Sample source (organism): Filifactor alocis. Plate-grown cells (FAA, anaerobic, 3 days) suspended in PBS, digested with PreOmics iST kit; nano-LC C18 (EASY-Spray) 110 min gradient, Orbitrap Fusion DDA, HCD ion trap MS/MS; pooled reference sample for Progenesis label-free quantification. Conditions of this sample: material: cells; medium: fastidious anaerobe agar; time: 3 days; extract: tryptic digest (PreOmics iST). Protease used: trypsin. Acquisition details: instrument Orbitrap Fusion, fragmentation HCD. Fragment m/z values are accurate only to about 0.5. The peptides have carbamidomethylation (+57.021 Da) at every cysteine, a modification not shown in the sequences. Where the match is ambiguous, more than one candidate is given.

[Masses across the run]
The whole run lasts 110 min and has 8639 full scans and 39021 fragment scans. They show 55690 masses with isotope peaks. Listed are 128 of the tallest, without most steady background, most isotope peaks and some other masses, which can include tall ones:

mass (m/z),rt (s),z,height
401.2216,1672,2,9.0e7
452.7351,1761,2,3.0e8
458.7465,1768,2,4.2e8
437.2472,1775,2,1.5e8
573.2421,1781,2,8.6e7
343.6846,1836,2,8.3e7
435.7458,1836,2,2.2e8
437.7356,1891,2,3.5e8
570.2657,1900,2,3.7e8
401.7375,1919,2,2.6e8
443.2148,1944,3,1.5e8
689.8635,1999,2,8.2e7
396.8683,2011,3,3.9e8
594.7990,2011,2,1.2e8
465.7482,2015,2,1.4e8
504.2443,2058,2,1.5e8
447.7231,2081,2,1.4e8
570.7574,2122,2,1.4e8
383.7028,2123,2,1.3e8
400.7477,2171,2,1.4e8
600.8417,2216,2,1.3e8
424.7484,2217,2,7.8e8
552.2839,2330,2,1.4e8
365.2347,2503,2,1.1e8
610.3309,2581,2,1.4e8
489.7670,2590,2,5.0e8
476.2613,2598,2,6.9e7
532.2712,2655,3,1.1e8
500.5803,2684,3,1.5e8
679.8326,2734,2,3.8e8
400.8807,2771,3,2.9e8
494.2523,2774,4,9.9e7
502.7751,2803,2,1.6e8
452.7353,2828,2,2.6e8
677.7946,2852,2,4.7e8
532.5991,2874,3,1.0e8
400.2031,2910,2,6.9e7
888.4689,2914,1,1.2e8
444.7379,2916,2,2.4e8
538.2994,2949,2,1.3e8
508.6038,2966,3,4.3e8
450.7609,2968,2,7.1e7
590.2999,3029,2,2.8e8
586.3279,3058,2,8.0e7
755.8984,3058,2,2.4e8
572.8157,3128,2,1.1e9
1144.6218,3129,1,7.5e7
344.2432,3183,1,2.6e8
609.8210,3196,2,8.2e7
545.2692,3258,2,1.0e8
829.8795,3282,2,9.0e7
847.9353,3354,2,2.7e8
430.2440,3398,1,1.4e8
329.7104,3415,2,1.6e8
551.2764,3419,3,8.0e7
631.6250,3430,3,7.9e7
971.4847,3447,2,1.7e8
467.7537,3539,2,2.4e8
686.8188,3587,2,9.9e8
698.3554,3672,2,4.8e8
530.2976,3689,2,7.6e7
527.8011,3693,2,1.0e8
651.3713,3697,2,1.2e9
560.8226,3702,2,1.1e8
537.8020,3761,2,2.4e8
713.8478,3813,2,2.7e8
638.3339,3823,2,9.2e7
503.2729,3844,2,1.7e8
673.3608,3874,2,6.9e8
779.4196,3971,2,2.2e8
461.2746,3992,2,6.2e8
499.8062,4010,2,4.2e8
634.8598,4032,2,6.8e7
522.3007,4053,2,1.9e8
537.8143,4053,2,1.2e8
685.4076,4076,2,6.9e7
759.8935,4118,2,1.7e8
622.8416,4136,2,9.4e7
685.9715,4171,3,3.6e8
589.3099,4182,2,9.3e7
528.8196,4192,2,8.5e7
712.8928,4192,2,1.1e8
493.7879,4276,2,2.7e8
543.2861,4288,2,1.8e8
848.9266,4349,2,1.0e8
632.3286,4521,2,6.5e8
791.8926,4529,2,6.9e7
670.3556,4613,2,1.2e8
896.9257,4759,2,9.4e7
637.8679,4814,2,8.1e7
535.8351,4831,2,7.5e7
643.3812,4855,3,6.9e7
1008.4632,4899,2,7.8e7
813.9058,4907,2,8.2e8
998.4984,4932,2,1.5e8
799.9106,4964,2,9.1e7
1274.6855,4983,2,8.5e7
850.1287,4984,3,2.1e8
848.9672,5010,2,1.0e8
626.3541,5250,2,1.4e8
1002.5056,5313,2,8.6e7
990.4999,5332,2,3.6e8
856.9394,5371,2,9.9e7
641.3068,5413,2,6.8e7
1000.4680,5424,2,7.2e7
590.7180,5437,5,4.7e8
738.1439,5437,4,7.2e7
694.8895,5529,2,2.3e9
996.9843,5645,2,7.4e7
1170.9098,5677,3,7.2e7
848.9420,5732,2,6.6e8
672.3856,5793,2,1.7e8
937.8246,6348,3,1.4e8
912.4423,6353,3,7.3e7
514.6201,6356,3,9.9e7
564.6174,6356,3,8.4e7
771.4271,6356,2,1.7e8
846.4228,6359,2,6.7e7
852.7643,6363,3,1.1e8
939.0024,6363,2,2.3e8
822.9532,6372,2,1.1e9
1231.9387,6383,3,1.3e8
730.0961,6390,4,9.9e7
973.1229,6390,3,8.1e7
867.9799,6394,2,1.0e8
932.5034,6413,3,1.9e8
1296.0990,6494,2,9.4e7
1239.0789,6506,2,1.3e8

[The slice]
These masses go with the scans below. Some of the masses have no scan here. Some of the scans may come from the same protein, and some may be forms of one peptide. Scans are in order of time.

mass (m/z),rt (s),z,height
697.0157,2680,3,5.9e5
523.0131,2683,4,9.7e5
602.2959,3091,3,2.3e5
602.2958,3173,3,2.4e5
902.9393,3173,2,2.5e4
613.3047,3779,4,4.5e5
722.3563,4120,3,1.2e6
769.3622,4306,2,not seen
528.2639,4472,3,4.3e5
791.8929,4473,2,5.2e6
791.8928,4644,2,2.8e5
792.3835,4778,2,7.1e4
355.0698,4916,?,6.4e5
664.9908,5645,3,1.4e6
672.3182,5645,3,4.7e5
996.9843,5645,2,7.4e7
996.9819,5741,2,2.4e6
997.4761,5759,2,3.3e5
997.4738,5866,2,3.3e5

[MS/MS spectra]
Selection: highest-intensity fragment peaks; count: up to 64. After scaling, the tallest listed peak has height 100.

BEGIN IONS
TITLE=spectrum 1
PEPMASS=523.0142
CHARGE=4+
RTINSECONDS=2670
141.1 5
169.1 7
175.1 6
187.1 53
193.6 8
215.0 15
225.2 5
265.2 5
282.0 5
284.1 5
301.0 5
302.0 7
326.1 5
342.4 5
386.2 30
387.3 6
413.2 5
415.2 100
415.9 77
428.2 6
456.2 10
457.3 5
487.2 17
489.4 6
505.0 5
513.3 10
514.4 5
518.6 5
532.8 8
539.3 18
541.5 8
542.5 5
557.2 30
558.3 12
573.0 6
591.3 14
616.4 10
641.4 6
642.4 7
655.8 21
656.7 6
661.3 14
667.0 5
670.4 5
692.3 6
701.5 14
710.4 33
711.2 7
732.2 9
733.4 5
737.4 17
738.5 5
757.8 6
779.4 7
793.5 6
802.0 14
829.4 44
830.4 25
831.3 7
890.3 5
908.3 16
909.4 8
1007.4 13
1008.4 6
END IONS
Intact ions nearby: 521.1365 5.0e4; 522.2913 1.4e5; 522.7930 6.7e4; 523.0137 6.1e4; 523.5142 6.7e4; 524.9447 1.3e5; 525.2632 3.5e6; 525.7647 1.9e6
Sequences that fit:
#1 ERGITISTSHVEYETPNR, 99%
Fragment matches: 175.1 = y1+; 193.6 = y3++; 326.1 = b3-NH3+; 386.2 = y3+; 387.3 = y3+ 13C; 428.2 = a4+; 456.2 = b4+; 487.2 = y4+; 539.3 = b5-H2O+; 557.2 = b5+; 558.3 = b5+ 13C; 591.3 = b11++; 616.4 = y10++ or y5+; 642.4 = a6+; 655.8 = b12++; 667.0 = y11++; 670.4 = b6+; 701.5 = y12-H2O++; 710.4 = y12++; 737.4 = b13++; 779.4 = y6+; 802.0 = b14++; 908.3 = y7+; 909.4 = y7+ 13C; 1007.4 = y8+; 1008.4 = y8+ 13C

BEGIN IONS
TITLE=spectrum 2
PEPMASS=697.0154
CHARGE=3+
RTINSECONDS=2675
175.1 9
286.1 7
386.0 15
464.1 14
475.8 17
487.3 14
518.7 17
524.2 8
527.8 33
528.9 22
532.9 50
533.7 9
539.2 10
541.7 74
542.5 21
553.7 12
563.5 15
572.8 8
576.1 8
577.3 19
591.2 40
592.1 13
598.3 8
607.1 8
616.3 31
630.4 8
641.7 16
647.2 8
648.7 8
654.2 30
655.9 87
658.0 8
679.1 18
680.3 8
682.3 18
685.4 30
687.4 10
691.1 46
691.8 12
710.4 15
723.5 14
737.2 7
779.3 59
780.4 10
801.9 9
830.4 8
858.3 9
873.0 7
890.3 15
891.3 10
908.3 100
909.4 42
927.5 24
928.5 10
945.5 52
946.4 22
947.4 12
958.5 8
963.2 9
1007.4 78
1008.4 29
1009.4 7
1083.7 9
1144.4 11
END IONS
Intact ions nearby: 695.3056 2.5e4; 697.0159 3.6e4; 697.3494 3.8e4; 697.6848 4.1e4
Same neutral mass as scan 1, at another charge and at about the same time. Shared peaks include that scan's b13++, b14++, y1+, y4+, y6+, y7+, y8+ and y12++.
Sequences that fit:
#1 ERGITISTSHVEYETPNR, 99%
Fragment matches: 175.1 = y1+; 286.1 = b2+; 487.3 = y4+; 532.9 = b10-H2O++; 539.2 = b5-H2O+; 541.7 = b10++; 572.8 = y9++; 591.2 = b11++; 598.3 = y5-H2O+; 616.3 = y5+; 654.2 = y17+++; 655.9 = b12++; 658.0 = y11-H2O++; 691.1 = p-H2O+++; 710.4 = y12++; 737.2 = b13++; 779.3 = y6+; 780.4 = y6+ 13C; 801.9 = b14++; 830.4 = a8+; 858.3 = b8+; 890.3 = y7-H2O+; 891.3 = y7-H2O+ 13C; 908.3 = y7+; 909.4 = y7+ 13C; 927.5 = b9-H2O+; 928.5 = b9-H2O+ 13C; 945.5 = b9+; 946.4 = b9+ 13C; 1007.4 = y8+; 1008.4 = y8+ 13C; 1144.4 = y9+

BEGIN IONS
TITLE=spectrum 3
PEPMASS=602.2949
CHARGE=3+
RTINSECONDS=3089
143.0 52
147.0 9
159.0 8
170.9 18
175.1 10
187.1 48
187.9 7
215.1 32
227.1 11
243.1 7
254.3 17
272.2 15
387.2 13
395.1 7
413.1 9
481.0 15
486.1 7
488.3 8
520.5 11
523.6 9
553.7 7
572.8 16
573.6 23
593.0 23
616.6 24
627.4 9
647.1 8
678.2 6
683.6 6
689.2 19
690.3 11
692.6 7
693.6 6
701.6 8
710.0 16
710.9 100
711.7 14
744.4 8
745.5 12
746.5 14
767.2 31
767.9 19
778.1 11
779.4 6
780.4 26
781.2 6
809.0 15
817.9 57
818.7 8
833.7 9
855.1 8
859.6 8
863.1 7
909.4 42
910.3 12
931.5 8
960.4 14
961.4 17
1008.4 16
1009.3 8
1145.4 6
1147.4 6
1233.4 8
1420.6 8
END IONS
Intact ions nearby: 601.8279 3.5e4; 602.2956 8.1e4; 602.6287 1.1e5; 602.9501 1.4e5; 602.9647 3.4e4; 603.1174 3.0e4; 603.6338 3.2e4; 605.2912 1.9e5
Sequences that fit:
#1 GITISTSHVEYETPN[+0.9840]R, 95%
Fragment matches: 143.0 = a2+; 170.9 = b2+; 175.1 = y1+; 272.2 = b3+; 387.2 = y3+; 488.3 = y4+; 573.6 = y9++; 616.6 = y10++; 710.0 = b13++; 710.9 = y12++; 767.2 = y13++; 779.4 = b8-H2O+; 780.4 = y6+; 781.2 = y6+ 13C; 809.0 = y14-H2O++; 817.9 = y14++; 909.4 = y7+; 910.3 = y7+ 13C; 1008.4 = y8+; 1009.3 = y8+ 13C; 1145.4 = y9+; 1420.6 = y12+

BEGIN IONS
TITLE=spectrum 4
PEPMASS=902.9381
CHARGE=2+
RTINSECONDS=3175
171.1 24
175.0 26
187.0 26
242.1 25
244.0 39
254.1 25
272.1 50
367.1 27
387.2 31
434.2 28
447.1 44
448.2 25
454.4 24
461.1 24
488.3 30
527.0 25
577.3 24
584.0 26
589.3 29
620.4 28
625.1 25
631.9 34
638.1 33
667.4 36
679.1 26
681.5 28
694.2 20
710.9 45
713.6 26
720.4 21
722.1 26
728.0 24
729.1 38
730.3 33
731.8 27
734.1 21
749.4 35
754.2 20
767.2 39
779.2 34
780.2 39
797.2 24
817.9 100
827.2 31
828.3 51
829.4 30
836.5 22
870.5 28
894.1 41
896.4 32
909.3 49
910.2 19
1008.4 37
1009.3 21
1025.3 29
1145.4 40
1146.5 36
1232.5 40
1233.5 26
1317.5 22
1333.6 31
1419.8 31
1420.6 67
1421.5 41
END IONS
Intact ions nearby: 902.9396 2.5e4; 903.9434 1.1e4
The same neutral mass as scan 3, at another charge. Recurring here: scan 3's y6+, y7+, y8+, y9+, y12+, y12++, y13++ and y14++.
Sequences that fit:
#1 GITISTSHVEYETPN[+0.9840]R, 95%
Fragment matches: 171.1 = b2+; 175.0 = y1+; 244.0 = a3+; 254.1 = b3-H2O+; 272.1 = b3+; 367.1 = b4-H2O+; 387.2 = y3+; 488.3 = y4+; 667.4 = y11++; 710.9 = y12++; 767.2 = y13++; 780.2 = y6+; 797.2 = b8+; 817.9 = y14++; 894.1 = p-H2O++; 896.4 = b9+; 909.3 = y7+; 910.2 = y7+ 13C; 1008.4 = y8+; 1009.3 = y8+ 13C; 1025.3 = b10+; 1145.4 = y9+; 1146.5 = y9+ 13C; 1232.5 = y10+; 1233.5 = y10+ 13C; 1317.5 = b12+; 1333.6 = y11+; 1420.6 = y12+; 1421.5 = y12+ 13C

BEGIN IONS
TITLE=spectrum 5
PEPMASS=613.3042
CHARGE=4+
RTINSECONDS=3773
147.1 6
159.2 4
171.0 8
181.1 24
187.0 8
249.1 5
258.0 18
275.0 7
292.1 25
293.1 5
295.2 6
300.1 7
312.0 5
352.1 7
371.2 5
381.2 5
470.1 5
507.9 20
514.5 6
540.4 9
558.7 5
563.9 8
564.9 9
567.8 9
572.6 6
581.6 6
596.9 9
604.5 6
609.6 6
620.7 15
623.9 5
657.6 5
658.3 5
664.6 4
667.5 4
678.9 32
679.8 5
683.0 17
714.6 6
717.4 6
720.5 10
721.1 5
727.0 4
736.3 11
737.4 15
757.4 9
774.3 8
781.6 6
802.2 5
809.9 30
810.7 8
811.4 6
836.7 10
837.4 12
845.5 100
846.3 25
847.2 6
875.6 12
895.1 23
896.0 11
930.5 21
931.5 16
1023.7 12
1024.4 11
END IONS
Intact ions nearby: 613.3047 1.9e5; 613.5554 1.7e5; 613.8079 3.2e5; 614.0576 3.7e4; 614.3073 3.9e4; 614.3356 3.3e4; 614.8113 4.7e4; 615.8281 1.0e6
Sequences that fit:
#1 YQLGEAVAFDNIDKAPEERER, 99%
Fragment matches: 275.0 = b2-NH3+; 292.1 = b2+; 295.2 = y4++; 507.9 = y8++; 540.4 = y13+++; 620.7 = y16+++; 678.9 = y11++; 683.0 = y18+++; 720.5 = y19+++; 736.3 = y12++; 809.9 = y13++; 845.5 = y14++; 895.1 = y15++; 930.5 = y16++; 1023.7 = y18++

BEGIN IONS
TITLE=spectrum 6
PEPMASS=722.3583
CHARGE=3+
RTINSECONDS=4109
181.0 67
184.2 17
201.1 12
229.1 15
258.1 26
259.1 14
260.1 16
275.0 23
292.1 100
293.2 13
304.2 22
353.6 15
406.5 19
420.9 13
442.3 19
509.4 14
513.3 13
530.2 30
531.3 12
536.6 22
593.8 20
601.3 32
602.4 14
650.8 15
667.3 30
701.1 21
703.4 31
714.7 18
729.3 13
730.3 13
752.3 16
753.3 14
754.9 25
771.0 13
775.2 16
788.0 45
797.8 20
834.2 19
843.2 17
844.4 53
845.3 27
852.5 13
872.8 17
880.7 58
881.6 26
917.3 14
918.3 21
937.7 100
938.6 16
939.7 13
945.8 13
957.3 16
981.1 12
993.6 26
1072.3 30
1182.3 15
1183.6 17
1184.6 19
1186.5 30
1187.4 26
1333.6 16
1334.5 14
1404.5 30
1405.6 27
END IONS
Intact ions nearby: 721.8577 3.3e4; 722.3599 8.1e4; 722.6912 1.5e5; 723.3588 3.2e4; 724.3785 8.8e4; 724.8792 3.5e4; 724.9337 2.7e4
Compared with scan 5, the neutral mass is about 285.13 Da lighter. The peaks in common include that scan's b2+. Shifted by that mass, divided by the ion's charge: scan 5's y11++ to 536.6 (y9++ here), y12++ to 593.8 (y10++ here), y13++ to 667.3 (y11++ here), y15++ to 752.3 (y13++ here), y16++ to 788.0 (y14++ here).
Sequences that fit:
#1 YQLGEAVAFDNIDKAPEER, 99%
Fragment matches: 292.1 = b2+; 304.2 = y2+; 530.2 = y4+; 531.3 = y4+ 13C; 536.6 = y9++; 593.8 = y10++; 601.3 = y5+; 602.4 = y5+ 13C; 667.3 = y11++; 729.3 = y6+; 752.3 = y13++; 788.0 = y14++; 844.4 = y7+; 845.3 = y7+ 13C; 852.5 = y15++; 880.7 = y16++; 937.7 = y17++; 957.3 = y8+; 1186.5 = y10+; 1187.4 = y10+ 13C; 1333.6 = y11+; 1334.5 = y11+ 13C; 1404.5 = y12+; 1405.6 = y12+ 13C

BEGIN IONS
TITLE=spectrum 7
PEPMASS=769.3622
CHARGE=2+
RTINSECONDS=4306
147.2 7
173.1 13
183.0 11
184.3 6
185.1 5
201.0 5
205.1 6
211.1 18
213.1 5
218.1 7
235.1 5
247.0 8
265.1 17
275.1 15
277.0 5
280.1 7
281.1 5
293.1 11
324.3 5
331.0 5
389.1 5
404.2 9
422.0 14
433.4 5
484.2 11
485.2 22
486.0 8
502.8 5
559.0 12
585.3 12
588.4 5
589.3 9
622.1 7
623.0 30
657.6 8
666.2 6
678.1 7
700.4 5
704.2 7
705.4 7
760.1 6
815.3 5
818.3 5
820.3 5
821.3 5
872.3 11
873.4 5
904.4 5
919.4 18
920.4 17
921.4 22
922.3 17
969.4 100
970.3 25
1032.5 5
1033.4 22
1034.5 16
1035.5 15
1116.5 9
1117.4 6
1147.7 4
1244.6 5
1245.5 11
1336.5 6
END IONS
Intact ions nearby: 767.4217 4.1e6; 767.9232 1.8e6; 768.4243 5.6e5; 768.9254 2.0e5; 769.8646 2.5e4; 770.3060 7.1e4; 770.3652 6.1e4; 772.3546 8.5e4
Sequences that fit:
#1 EYEFPGDDTPIVR, 99%
Fragment matches: 265.1 = a2+; 275.1 = b2-H2O+; 293.1 = b2+; 404.2 = b3-H2O+; 422.0 = b3+; 484.2 = y4+; 485.2 = y9++; 559.0 = y10++; 585.3 = y5+; 623.0 = y11++; 666.2 = b5+; 700.4 = y6+; 815.3 = y7+; 820.3 = b7-H2O+; 872.3 = y8+; 873.4 = y8+ 13C; 969.4 = y9+; 970.3 = y9+ 13C; 1116.5 = y10+; 1117.4 = y10+ 13C; 1245.5 = y11+

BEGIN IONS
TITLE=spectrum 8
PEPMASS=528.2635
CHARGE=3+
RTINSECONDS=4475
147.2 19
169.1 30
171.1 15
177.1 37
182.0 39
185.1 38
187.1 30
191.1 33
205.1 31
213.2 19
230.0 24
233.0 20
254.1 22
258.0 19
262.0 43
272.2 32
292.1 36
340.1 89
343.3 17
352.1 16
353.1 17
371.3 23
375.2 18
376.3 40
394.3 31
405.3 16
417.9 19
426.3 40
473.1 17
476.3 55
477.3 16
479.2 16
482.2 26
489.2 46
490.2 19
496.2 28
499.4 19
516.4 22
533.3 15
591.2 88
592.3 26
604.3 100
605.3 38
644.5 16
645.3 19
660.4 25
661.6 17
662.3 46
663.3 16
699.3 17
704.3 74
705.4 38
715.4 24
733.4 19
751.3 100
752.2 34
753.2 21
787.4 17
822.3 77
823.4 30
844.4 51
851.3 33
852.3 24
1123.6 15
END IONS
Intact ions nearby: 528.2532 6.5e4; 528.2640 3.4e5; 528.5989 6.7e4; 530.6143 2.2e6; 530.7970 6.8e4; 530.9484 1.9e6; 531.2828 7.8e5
Compared with scan 6, this peptide measures about 582.28 Da lighter. Recurring here: that scan's b2+. Moved by the same mass: that scan's y6+ to 147.2 (y1+ here), y7+ to 262.0 (y2+ here), y8+ to 375.2 (y3+ here), y10+ to 604.3 (y5+ here), y11+ to 751.3 (y6+ here).
Sequences that fit:
#1 YQLGEAVAFDNIDK, 99%
Fragment matches: 147.2 = y1+; 262.0 = y2+; 292.1 = b2+; 375.2 = y3+; 376.3 = y6++; 489.2 = y4+; 591.2 = b5+; 592.3 = b5+ 13C; 604.3 = y5+; 605.3 = y5+ 13C; 645.3 = b6-NH3+; 662.3 = b6+; 663.3 = b6+ 13C; 733.4 = y6-H2O+ or a7+; 751.3 = y6+; 752.2 = y6+ 13C; 822.3 = y7+; 823.4 = y7+ 13C

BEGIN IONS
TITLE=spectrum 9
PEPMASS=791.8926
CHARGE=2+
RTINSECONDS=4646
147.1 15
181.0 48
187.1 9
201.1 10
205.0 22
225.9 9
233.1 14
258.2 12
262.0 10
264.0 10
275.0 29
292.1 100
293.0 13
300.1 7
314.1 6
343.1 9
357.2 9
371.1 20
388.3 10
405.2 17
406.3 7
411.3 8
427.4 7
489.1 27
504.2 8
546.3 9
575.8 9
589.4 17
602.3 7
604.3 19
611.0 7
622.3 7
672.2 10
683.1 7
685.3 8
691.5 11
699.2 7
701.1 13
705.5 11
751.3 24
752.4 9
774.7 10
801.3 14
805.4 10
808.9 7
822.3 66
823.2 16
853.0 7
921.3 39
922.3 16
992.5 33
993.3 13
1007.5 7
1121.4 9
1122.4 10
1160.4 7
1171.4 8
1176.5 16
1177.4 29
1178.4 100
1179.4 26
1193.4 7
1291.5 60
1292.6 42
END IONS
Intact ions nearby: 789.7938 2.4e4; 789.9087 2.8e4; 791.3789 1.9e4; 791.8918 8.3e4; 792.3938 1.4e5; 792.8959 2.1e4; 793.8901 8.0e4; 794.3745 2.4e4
The same neutral mass as scan 8, at another charge, but 3 min later. The peaks in common include that scan's b2+, y1+, y2+, y4+, y5+, y6+ and y7+.
Sequences that fit:
#1 YQLGEAVAFDNIDK, 99%
Fragment matches: 147.1 = y1+; 262.0 = y2+; 264.0 = a2+; 275.0 = b2-NH3+; 292.1 = b2+; 357.2 = y3-H2O+; 388.3 = b3-NH3+; 405.2 = b3+; 489.1 = y4+; 604.3 = y5+; 751.3 = y6+; 752.4 = y6+ 13C; 822.3 = y7+; 823.2 = y7+ 13C; 921.3 = y8+; 922.3 = y8+ 13C; 992.5 = y9+; 993.3 = y9+ 13C; 1121.4 = y10+; 1160.4 = y11-H2O+; 1178.4 = y11+; 1179.4 = y11+ 13C; 1291.5 = y12+; 1292.6 = y12+ 13C

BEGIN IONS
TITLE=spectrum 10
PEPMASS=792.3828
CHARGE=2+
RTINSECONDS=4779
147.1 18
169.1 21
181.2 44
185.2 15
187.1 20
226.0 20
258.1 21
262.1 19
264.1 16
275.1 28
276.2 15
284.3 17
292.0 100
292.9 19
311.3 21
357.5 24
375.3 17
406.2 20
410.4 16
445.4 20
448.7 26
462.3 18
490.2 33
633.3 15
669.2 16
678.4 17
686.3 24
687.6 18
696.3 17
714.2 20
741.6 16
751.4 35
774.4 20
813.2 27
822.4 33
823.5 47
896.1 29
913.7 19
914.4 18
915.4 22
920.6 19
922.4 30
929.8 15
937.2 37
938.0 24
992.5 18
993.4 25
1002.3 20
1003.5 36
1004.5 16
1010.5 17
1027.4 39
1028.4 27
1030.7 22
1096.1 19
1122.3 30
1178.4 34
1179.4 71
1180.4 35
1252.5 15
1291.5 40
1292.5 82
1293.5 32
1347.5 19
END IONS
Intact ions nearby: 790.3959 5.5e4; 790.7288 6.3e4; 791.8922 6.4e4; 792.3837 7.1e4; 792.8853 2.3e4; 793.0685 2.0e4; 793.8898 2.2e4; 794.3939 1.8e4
Against scan 9, this peptide measures about 0.98 Da heavier. The peaks in common include that scan's b2+, y1+ and y2+.
Sequences that fit:
#1 YQLGEAVAFDN[+0.9840]IDK, 95%
Fragment matches: 147.1 = y1+; 262.1 = y2+; 264.1 = a2+; 275.1 = b2-NH3+; 292.0 = b2+; 375.3 = y3+; 462.3 = b4+; 490.2 = y4+; 922.4 = y8+; 993.4 = y9+; 1122.3 = y10+; 1179.4 = y11+; 1180.4 = y11+ 13C; 1292.5 = y12+; 1293.5 = y12+ 13C

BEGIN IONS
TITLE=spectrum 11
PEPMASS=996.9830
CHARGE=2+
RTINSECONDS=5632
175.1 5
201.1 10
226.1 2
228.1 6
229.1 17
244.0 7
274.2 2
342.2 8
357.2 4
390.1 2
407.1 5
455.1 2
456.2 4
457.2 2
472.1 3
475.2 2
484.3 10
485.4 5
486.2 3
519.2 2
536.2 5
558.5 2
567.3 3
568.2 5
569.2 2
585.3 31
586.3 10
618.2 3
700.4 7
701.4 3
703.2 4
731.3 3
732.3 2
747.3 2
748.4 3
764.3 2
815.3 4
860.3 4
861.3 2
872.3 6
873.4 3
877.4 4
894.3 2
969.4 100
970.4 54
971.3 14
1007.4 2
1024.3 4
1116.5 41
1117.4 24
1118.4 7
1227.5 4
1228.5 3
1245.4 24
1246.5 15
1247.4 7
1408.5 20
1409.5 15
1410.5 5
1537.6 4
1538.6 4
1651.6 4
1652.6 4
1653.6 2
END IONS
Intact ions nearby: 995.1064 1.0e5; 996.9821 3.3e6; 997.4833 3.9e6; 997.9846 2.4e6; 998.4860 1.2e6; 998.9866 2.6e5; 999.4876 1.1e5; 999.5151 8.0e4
Relative to scan 7, the neutral mass is about 455.24 Da heavier. Recurring here: scan 7's y4+, y5+, y6+, y7+, y8+, y9+, y10+ and y11+. Shifted by that mass: that scan's b2+ to 748.4 (b6+ here), b3+ to 877.4 (b7+ here).
Sequences that fit:
#1 DLLNEYEFPGDDTPIVR, 99%
Fragment matches: 175.1 = y1+; 201.1 = a2+; 229.1 = b2+; 274.2 = y2+; 342.2 = b3+; 456.2 = b4+; 484.3 = y4+; 568.2 = b5-NH3+; 569.2 = b5-NH3+ 13C; 585.3 = y5+; 586.3 = y5+ 13C; 700.4 = y6+; 701.4 = y6+ 13C; 731.3 = b6-NH3+; 748.4 = b6+; 815.3 = y7+; 860.3 = b7-NH3+; 861.3 = b7-NH3+ 13C; 872.3 = y8+; 873.4 = y8+ 13C; 877.4 = b7+; 969.4 = y9+; 970.4 = y9+ 13C; 1007.4 = b8-NH3+; 1024.3 = b8+; 1116.5 = y10+; 1117.4 = y10+ 13C; 1227.5 = y11-H2O+; 1245.4 = y11+; 1246.5 = y11+ 13C; 1408.5 = b12+ or y12+; 1537.6 = y13+; 1538.6 = y13+ 13C; 1651.6 = y14+; 1652.6 = y14+ 13C

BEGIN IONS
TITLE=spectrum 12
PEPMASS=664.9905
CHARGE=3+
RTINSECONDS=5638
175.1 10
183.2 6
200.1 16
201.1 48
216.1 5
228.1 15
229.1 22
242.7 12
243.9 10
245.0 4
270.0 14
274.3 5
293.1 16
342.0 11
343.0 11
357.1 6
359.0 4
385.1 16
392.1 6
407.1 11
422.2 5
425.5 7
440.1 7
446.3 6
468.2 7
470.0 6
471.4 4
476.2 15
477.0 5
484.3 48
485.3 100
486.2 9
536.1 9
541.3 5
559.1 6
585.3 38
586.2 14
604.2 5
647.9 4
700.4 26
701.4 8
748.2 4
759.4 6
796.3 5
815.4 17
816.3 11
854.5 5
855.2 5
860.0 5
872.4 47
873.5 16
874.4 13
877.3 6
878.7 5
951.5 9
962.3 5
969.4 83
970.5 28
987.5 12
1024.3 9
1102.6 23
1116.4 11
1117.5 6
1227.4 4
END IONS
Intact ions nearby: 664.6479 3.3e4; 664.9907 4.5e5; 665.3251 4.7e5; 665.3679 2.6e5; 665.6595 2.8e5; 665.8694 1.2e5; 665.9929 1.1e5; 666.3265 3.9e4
Same neutral mass as scan 11, in a different charge state and at about the same time. Shared peaks include that scan's y1+, y4+, y5+, y6+, y7+, y8+, y9+ and y10+.
Sequences that fit:
#1 DLLNEYEFPGDDTPIVR, 99%
Fragment matches: 175.1 = y1+; 201.1 = a2+; 229.1 = b2+; 242.7 = y4++; 293.1 = y5++ or b5++; 342.0 = b3+; 476.2 = y9-H2O++; 484.3 = y4+; 485.3 = y9++; 585.3 = y5+; 586.2 = y5+ 13C; 700.4 = y6+; 701.4 = y6+ 13C; 748.2 = b6+; 815.4 = y7+; 816.3 = y7+ 13C; 872.4 = y8+; 873.5 = y8+ 13C; 877.3 = b7+; 969.4 = y9+; 970.5 = y9+ 13C; 1024.3 = b8+; 1116.4 = y10+; 1117.5 = y10+ 13C

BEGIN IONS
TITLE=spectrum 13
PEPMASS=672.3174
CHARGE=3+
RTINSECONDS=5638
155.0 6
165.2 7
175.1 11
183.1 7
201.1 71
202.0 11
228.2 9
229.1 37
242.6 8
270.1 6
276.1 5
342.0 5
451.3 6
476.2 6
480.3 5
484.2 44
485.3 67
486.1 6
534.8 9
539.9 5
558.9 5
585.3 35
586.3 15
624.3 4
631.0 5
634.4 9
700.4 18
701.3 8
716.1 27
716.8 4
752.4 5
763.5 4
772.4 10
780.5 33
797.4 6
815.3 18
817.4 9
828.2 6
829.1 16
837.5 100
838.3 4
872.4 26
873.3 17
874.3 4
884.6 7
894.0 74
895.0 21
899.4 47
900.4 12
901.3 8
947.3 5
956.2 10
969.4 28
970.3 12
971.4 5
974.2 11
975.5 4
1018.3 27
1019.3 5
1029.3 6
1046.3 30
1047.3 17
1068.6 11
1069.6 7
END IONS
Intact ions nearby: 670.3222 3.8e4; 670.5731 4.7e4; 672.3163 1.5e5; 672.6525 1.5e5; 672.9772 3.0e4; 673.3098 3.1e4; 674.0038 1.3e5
Against scan 11, the neutral mass is about 21.98 Da heavier. Shared peaks include scan 11's b3+, y1+, y4+, y5+, y6+, y7+, y8+ and y9+. Moved by the same mass: that scan's b7+ to 899.4, b8+ to 1046.3.
Sequences that fit:
#1 DLLNEYEFPGDDTPIVR + a sodium ion in place of a proton (+21.982 Da) (site open), 90%
Fragment matches: 175.1 = y1+; 201.1 = a2+; 229.1 = b2+; 242.6 = y4++; 342.0 = b3+; 476.2 = y9-H2O++; 484.2 = y4+; 485.3 = y9++; 558.9 = y10++; 585.3 = y5+; 586.3 = y5+ 13C; 634.4 = y11++; 700.4 = y6+; 701.3 = y6+ 13C; 716.1 = y12++ or b12++; 780.5 = y13++; 797.4 = y7-H2O+; 815.3 = y7+; 837.5 = y14++; 872.4 = y8+; 873.3 = y8+ 13C; 894.0 = y15++; 899.4 = b7+; 900.4 = b7+ 13C; 969.4 = y9+; 970.3 = y9+ 13C; 1046.3 = b8+; 1047.3 = b8+ 13C

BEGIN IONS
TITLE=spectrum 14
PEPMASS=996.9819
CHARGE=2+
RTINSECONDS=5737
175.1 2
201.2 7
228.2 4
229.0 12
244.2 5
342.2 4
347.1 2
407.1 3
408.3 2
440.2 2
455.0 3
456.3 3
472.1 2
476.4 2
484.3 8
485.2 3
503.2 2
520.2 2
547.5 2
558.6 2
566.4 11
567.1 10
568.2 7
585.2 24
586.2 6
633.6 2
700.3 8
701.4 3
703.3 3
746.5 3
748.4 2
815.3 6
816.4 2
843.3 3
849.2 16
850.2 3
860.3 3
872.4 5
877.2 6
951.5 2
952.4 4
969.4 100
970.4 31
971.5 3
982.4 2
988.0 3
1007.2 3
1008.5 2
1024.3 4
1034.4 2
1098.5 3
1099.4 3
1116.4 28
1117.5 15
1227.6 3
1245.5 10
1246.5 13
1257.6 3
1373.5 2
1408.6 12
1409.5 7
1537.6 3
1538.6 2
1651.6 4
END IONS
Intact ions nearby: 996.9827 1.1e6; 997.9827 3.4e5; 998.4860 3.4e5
The same neutral mass as scan 12, at another charge, but 2 min later. The peaks in common include scan 12's b8+, y1+, y4+, y6+, y7+, y8+, y9+ and y10+.
Sequences that fit:
#1 DLLNEYEFPGDDTPIVR, 98%
Fragment matches: 175.1 = y1+; 229.0 = b2+; 342.2 = b3+; 484.3 = y4+; 558.6 = y10++; 567.1 = b5-H2O+; 585.2 = b5+ or y5+; 700.3 = y6+; 701.4 = y6+ 13C; 815.3 = y7+; 816.4 = y7+ 13C; 849.2 = a7+; 860.3 = b7-NH3+; 872.4 = y8+; 877.2 = b7+; 951.5 = y9-H2O+; 952.4 = y9-NH3+; 969.4 = y9+; 970.4 = y9+ 13C; 988.0 = p-H2O++; 1024.3 = b8+; 1098.5 = y10-H2O+; 1116.4 = y10+; 1117.5 = y10+ 13C; 1227.6 = y11-H2O+; 1245.5 = y11+; 1408.6 = y12+; 1409.5 = y12+ 13C; 1537.6 = y13+; 1538.6 = y13+ 13C; 1651.6 = y14+

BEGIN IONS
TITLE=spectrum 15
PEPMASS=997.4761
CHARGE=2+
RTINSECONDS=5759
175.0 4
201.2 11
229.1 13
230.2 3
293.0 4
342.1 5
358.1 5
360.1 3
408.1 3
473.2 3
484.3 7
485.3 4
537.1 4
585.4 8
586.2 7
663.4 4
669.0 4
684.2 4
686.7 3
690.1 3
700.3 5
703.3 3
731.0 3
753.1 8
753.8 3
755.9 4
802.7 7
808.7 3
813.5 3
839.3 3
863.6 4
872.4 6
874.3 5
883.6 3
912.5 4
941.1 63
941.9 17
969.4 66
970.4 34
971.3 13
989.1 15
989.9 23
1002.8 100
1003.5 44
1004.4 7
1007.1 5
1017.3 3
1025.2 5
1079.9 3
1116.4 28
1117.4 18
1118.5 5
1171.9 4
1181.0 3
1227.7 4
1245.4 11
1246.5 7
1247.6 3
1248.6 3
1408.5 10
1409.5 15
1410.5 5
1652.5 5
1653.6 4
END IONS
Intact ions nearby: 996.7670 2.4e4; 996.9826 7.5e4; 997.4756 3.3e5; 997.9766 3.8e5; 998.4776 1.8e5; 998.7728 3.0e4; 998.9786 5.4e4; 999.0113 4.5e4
Against scan 11, the neutral mass is about 0.99 Da heavier. Shared peaks include that scan's y1+, y4+, y5+, y6+, y8+, y9+, y10+ and y11+.
Sequences that fit:
#1 DLLN[+0.9840]EYEFPGDDTPIVR, 98%
Fragment matches: 175.0 = y1+; 201.2 = a2+; 229.1 = b2+; 342.1 = b3+; 484.3 = y4+; 585.4 = y5+; 700.3 = y6+; 872.4 = y8+; 883.6 = y15++; 969.4 = y9+; 970.4 = y9+ 13C; 1025.2 = b8+; 1116.4 = y10+; 1117.4 = y10+ 13C; 1245.4 = y11+; 1246.5 = y11+ 13C; 1408.5 = y12+; 1409.5 = b12+; 1410.5 = b12+ 13C; 1652.5 = y14+; 1653.6 = y14+ 13C

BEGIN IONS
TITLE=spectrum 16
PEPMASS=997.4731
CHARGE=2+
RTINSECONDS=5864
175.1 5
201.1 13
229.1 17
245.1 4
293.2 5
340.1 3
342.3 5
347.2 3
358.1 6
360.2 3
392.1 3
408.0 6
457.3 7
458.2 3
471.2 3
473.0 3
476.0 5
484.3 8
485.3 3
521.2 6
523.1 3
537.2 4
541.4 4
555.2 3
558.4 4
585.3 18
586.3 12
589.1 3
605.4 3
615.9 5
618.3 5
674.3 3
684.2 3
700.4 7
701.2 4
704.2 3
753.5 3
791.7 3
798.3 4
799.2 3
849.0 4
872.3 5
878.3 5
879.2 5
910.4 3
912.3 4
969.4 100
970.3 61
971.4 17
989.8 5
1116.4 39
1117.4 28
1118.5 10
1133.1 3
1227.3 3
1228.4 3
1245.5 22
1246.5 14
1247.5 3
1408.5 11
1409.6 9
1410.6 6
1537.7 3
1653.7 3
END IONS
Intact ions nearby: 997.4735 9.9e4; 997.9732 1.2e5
The same precursor as scan 15, but 2 min later. Recurring here: that scan's y4+, y5+, y6+, y8+, y9+, y10+, y11+ and y12+.
Sequences that fit:
#1 DLLN[+0.9840]EYEFPGDDTPIVR, 99%
Fragment matches: 175.1 = y1+; 201.1 = a2+; 229.1 = b2+; 342.3 = b3+; 457.3 = b4+; 458.2 = b4+ 13C; 484.3 = y4+; 585.3 = y5+; 700.4 = y6+; 872.3 = y8+; 878.3 = b7+; 969.4 = y9+; 970.3 = y9+ 13C; 1116.4 = y10+; 1117.4 = y10+ 13C; 1245.5 = y11+; 1246.5 = y11+ 13C; 1408.5 = y12+; 1537.7 = y13+

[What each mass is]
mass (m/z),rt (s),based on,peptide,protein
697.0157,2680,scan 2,ERGITISTSHVEYETPNR,tuf
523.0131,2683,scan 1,ERGITISTSHVEYETPNR,tuf
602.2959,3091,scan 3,GITISTSHVEYETPN[+0.9840]R,tuf
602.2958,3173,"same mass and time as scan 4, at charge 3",GITISTSHVEYETPN[+0.9840]R,tuf
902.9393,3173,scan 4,GITISTSHVEYETPN[+0.9840]R,tuf
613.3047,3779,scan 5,YQLGEAVAFDNIDKAPEERER,tuf
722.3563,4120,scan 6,YQLGEAVAFDNIDKAPEER,tuf
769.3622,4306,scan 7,EYEFPGDDTPIVR,tuf
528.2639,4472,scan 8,YQLGEAVAFDNIDK,tuf
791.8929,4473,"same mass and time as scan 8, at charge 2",YQLGEAVAFDNIDK,tuf
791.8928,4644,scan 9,YQLGEAVAFDNIDK,tuf
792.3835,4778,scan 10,YQLGEAVAFDN[+0.9840]IDK,tuf
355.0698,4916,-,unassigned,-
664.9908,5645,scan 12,DLLNEYEFPGDDTPIVR,tuf
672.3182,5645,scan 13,"DLLNEYEFPGDDTPIVR and a sodium ion in place of a proton (+21.982 Da), position not fixed by the fragments",tuf
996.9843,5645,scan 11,DLLNEYEFPGDDTPIVR,tuf
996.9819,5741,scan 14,DLLNEYEFPGDDTPIVR,tuf
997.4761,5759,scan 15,DLLN[+0.9840]EYEFPGDDTPIVR,tuf
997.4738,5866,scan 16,DLLN[+0.9840]EYEFPGDDTPIVR,tuf

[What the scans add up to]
- Scans 1, 2, 3, 4, 5, 6, 7, 8, 9, 10, 11, 12, 13, 14, 15 and 16: 7 peptides of Elongation factor Tu (tuf, E8RK92). These scans cover residues 40-76 and 157-173 of its 397 residues.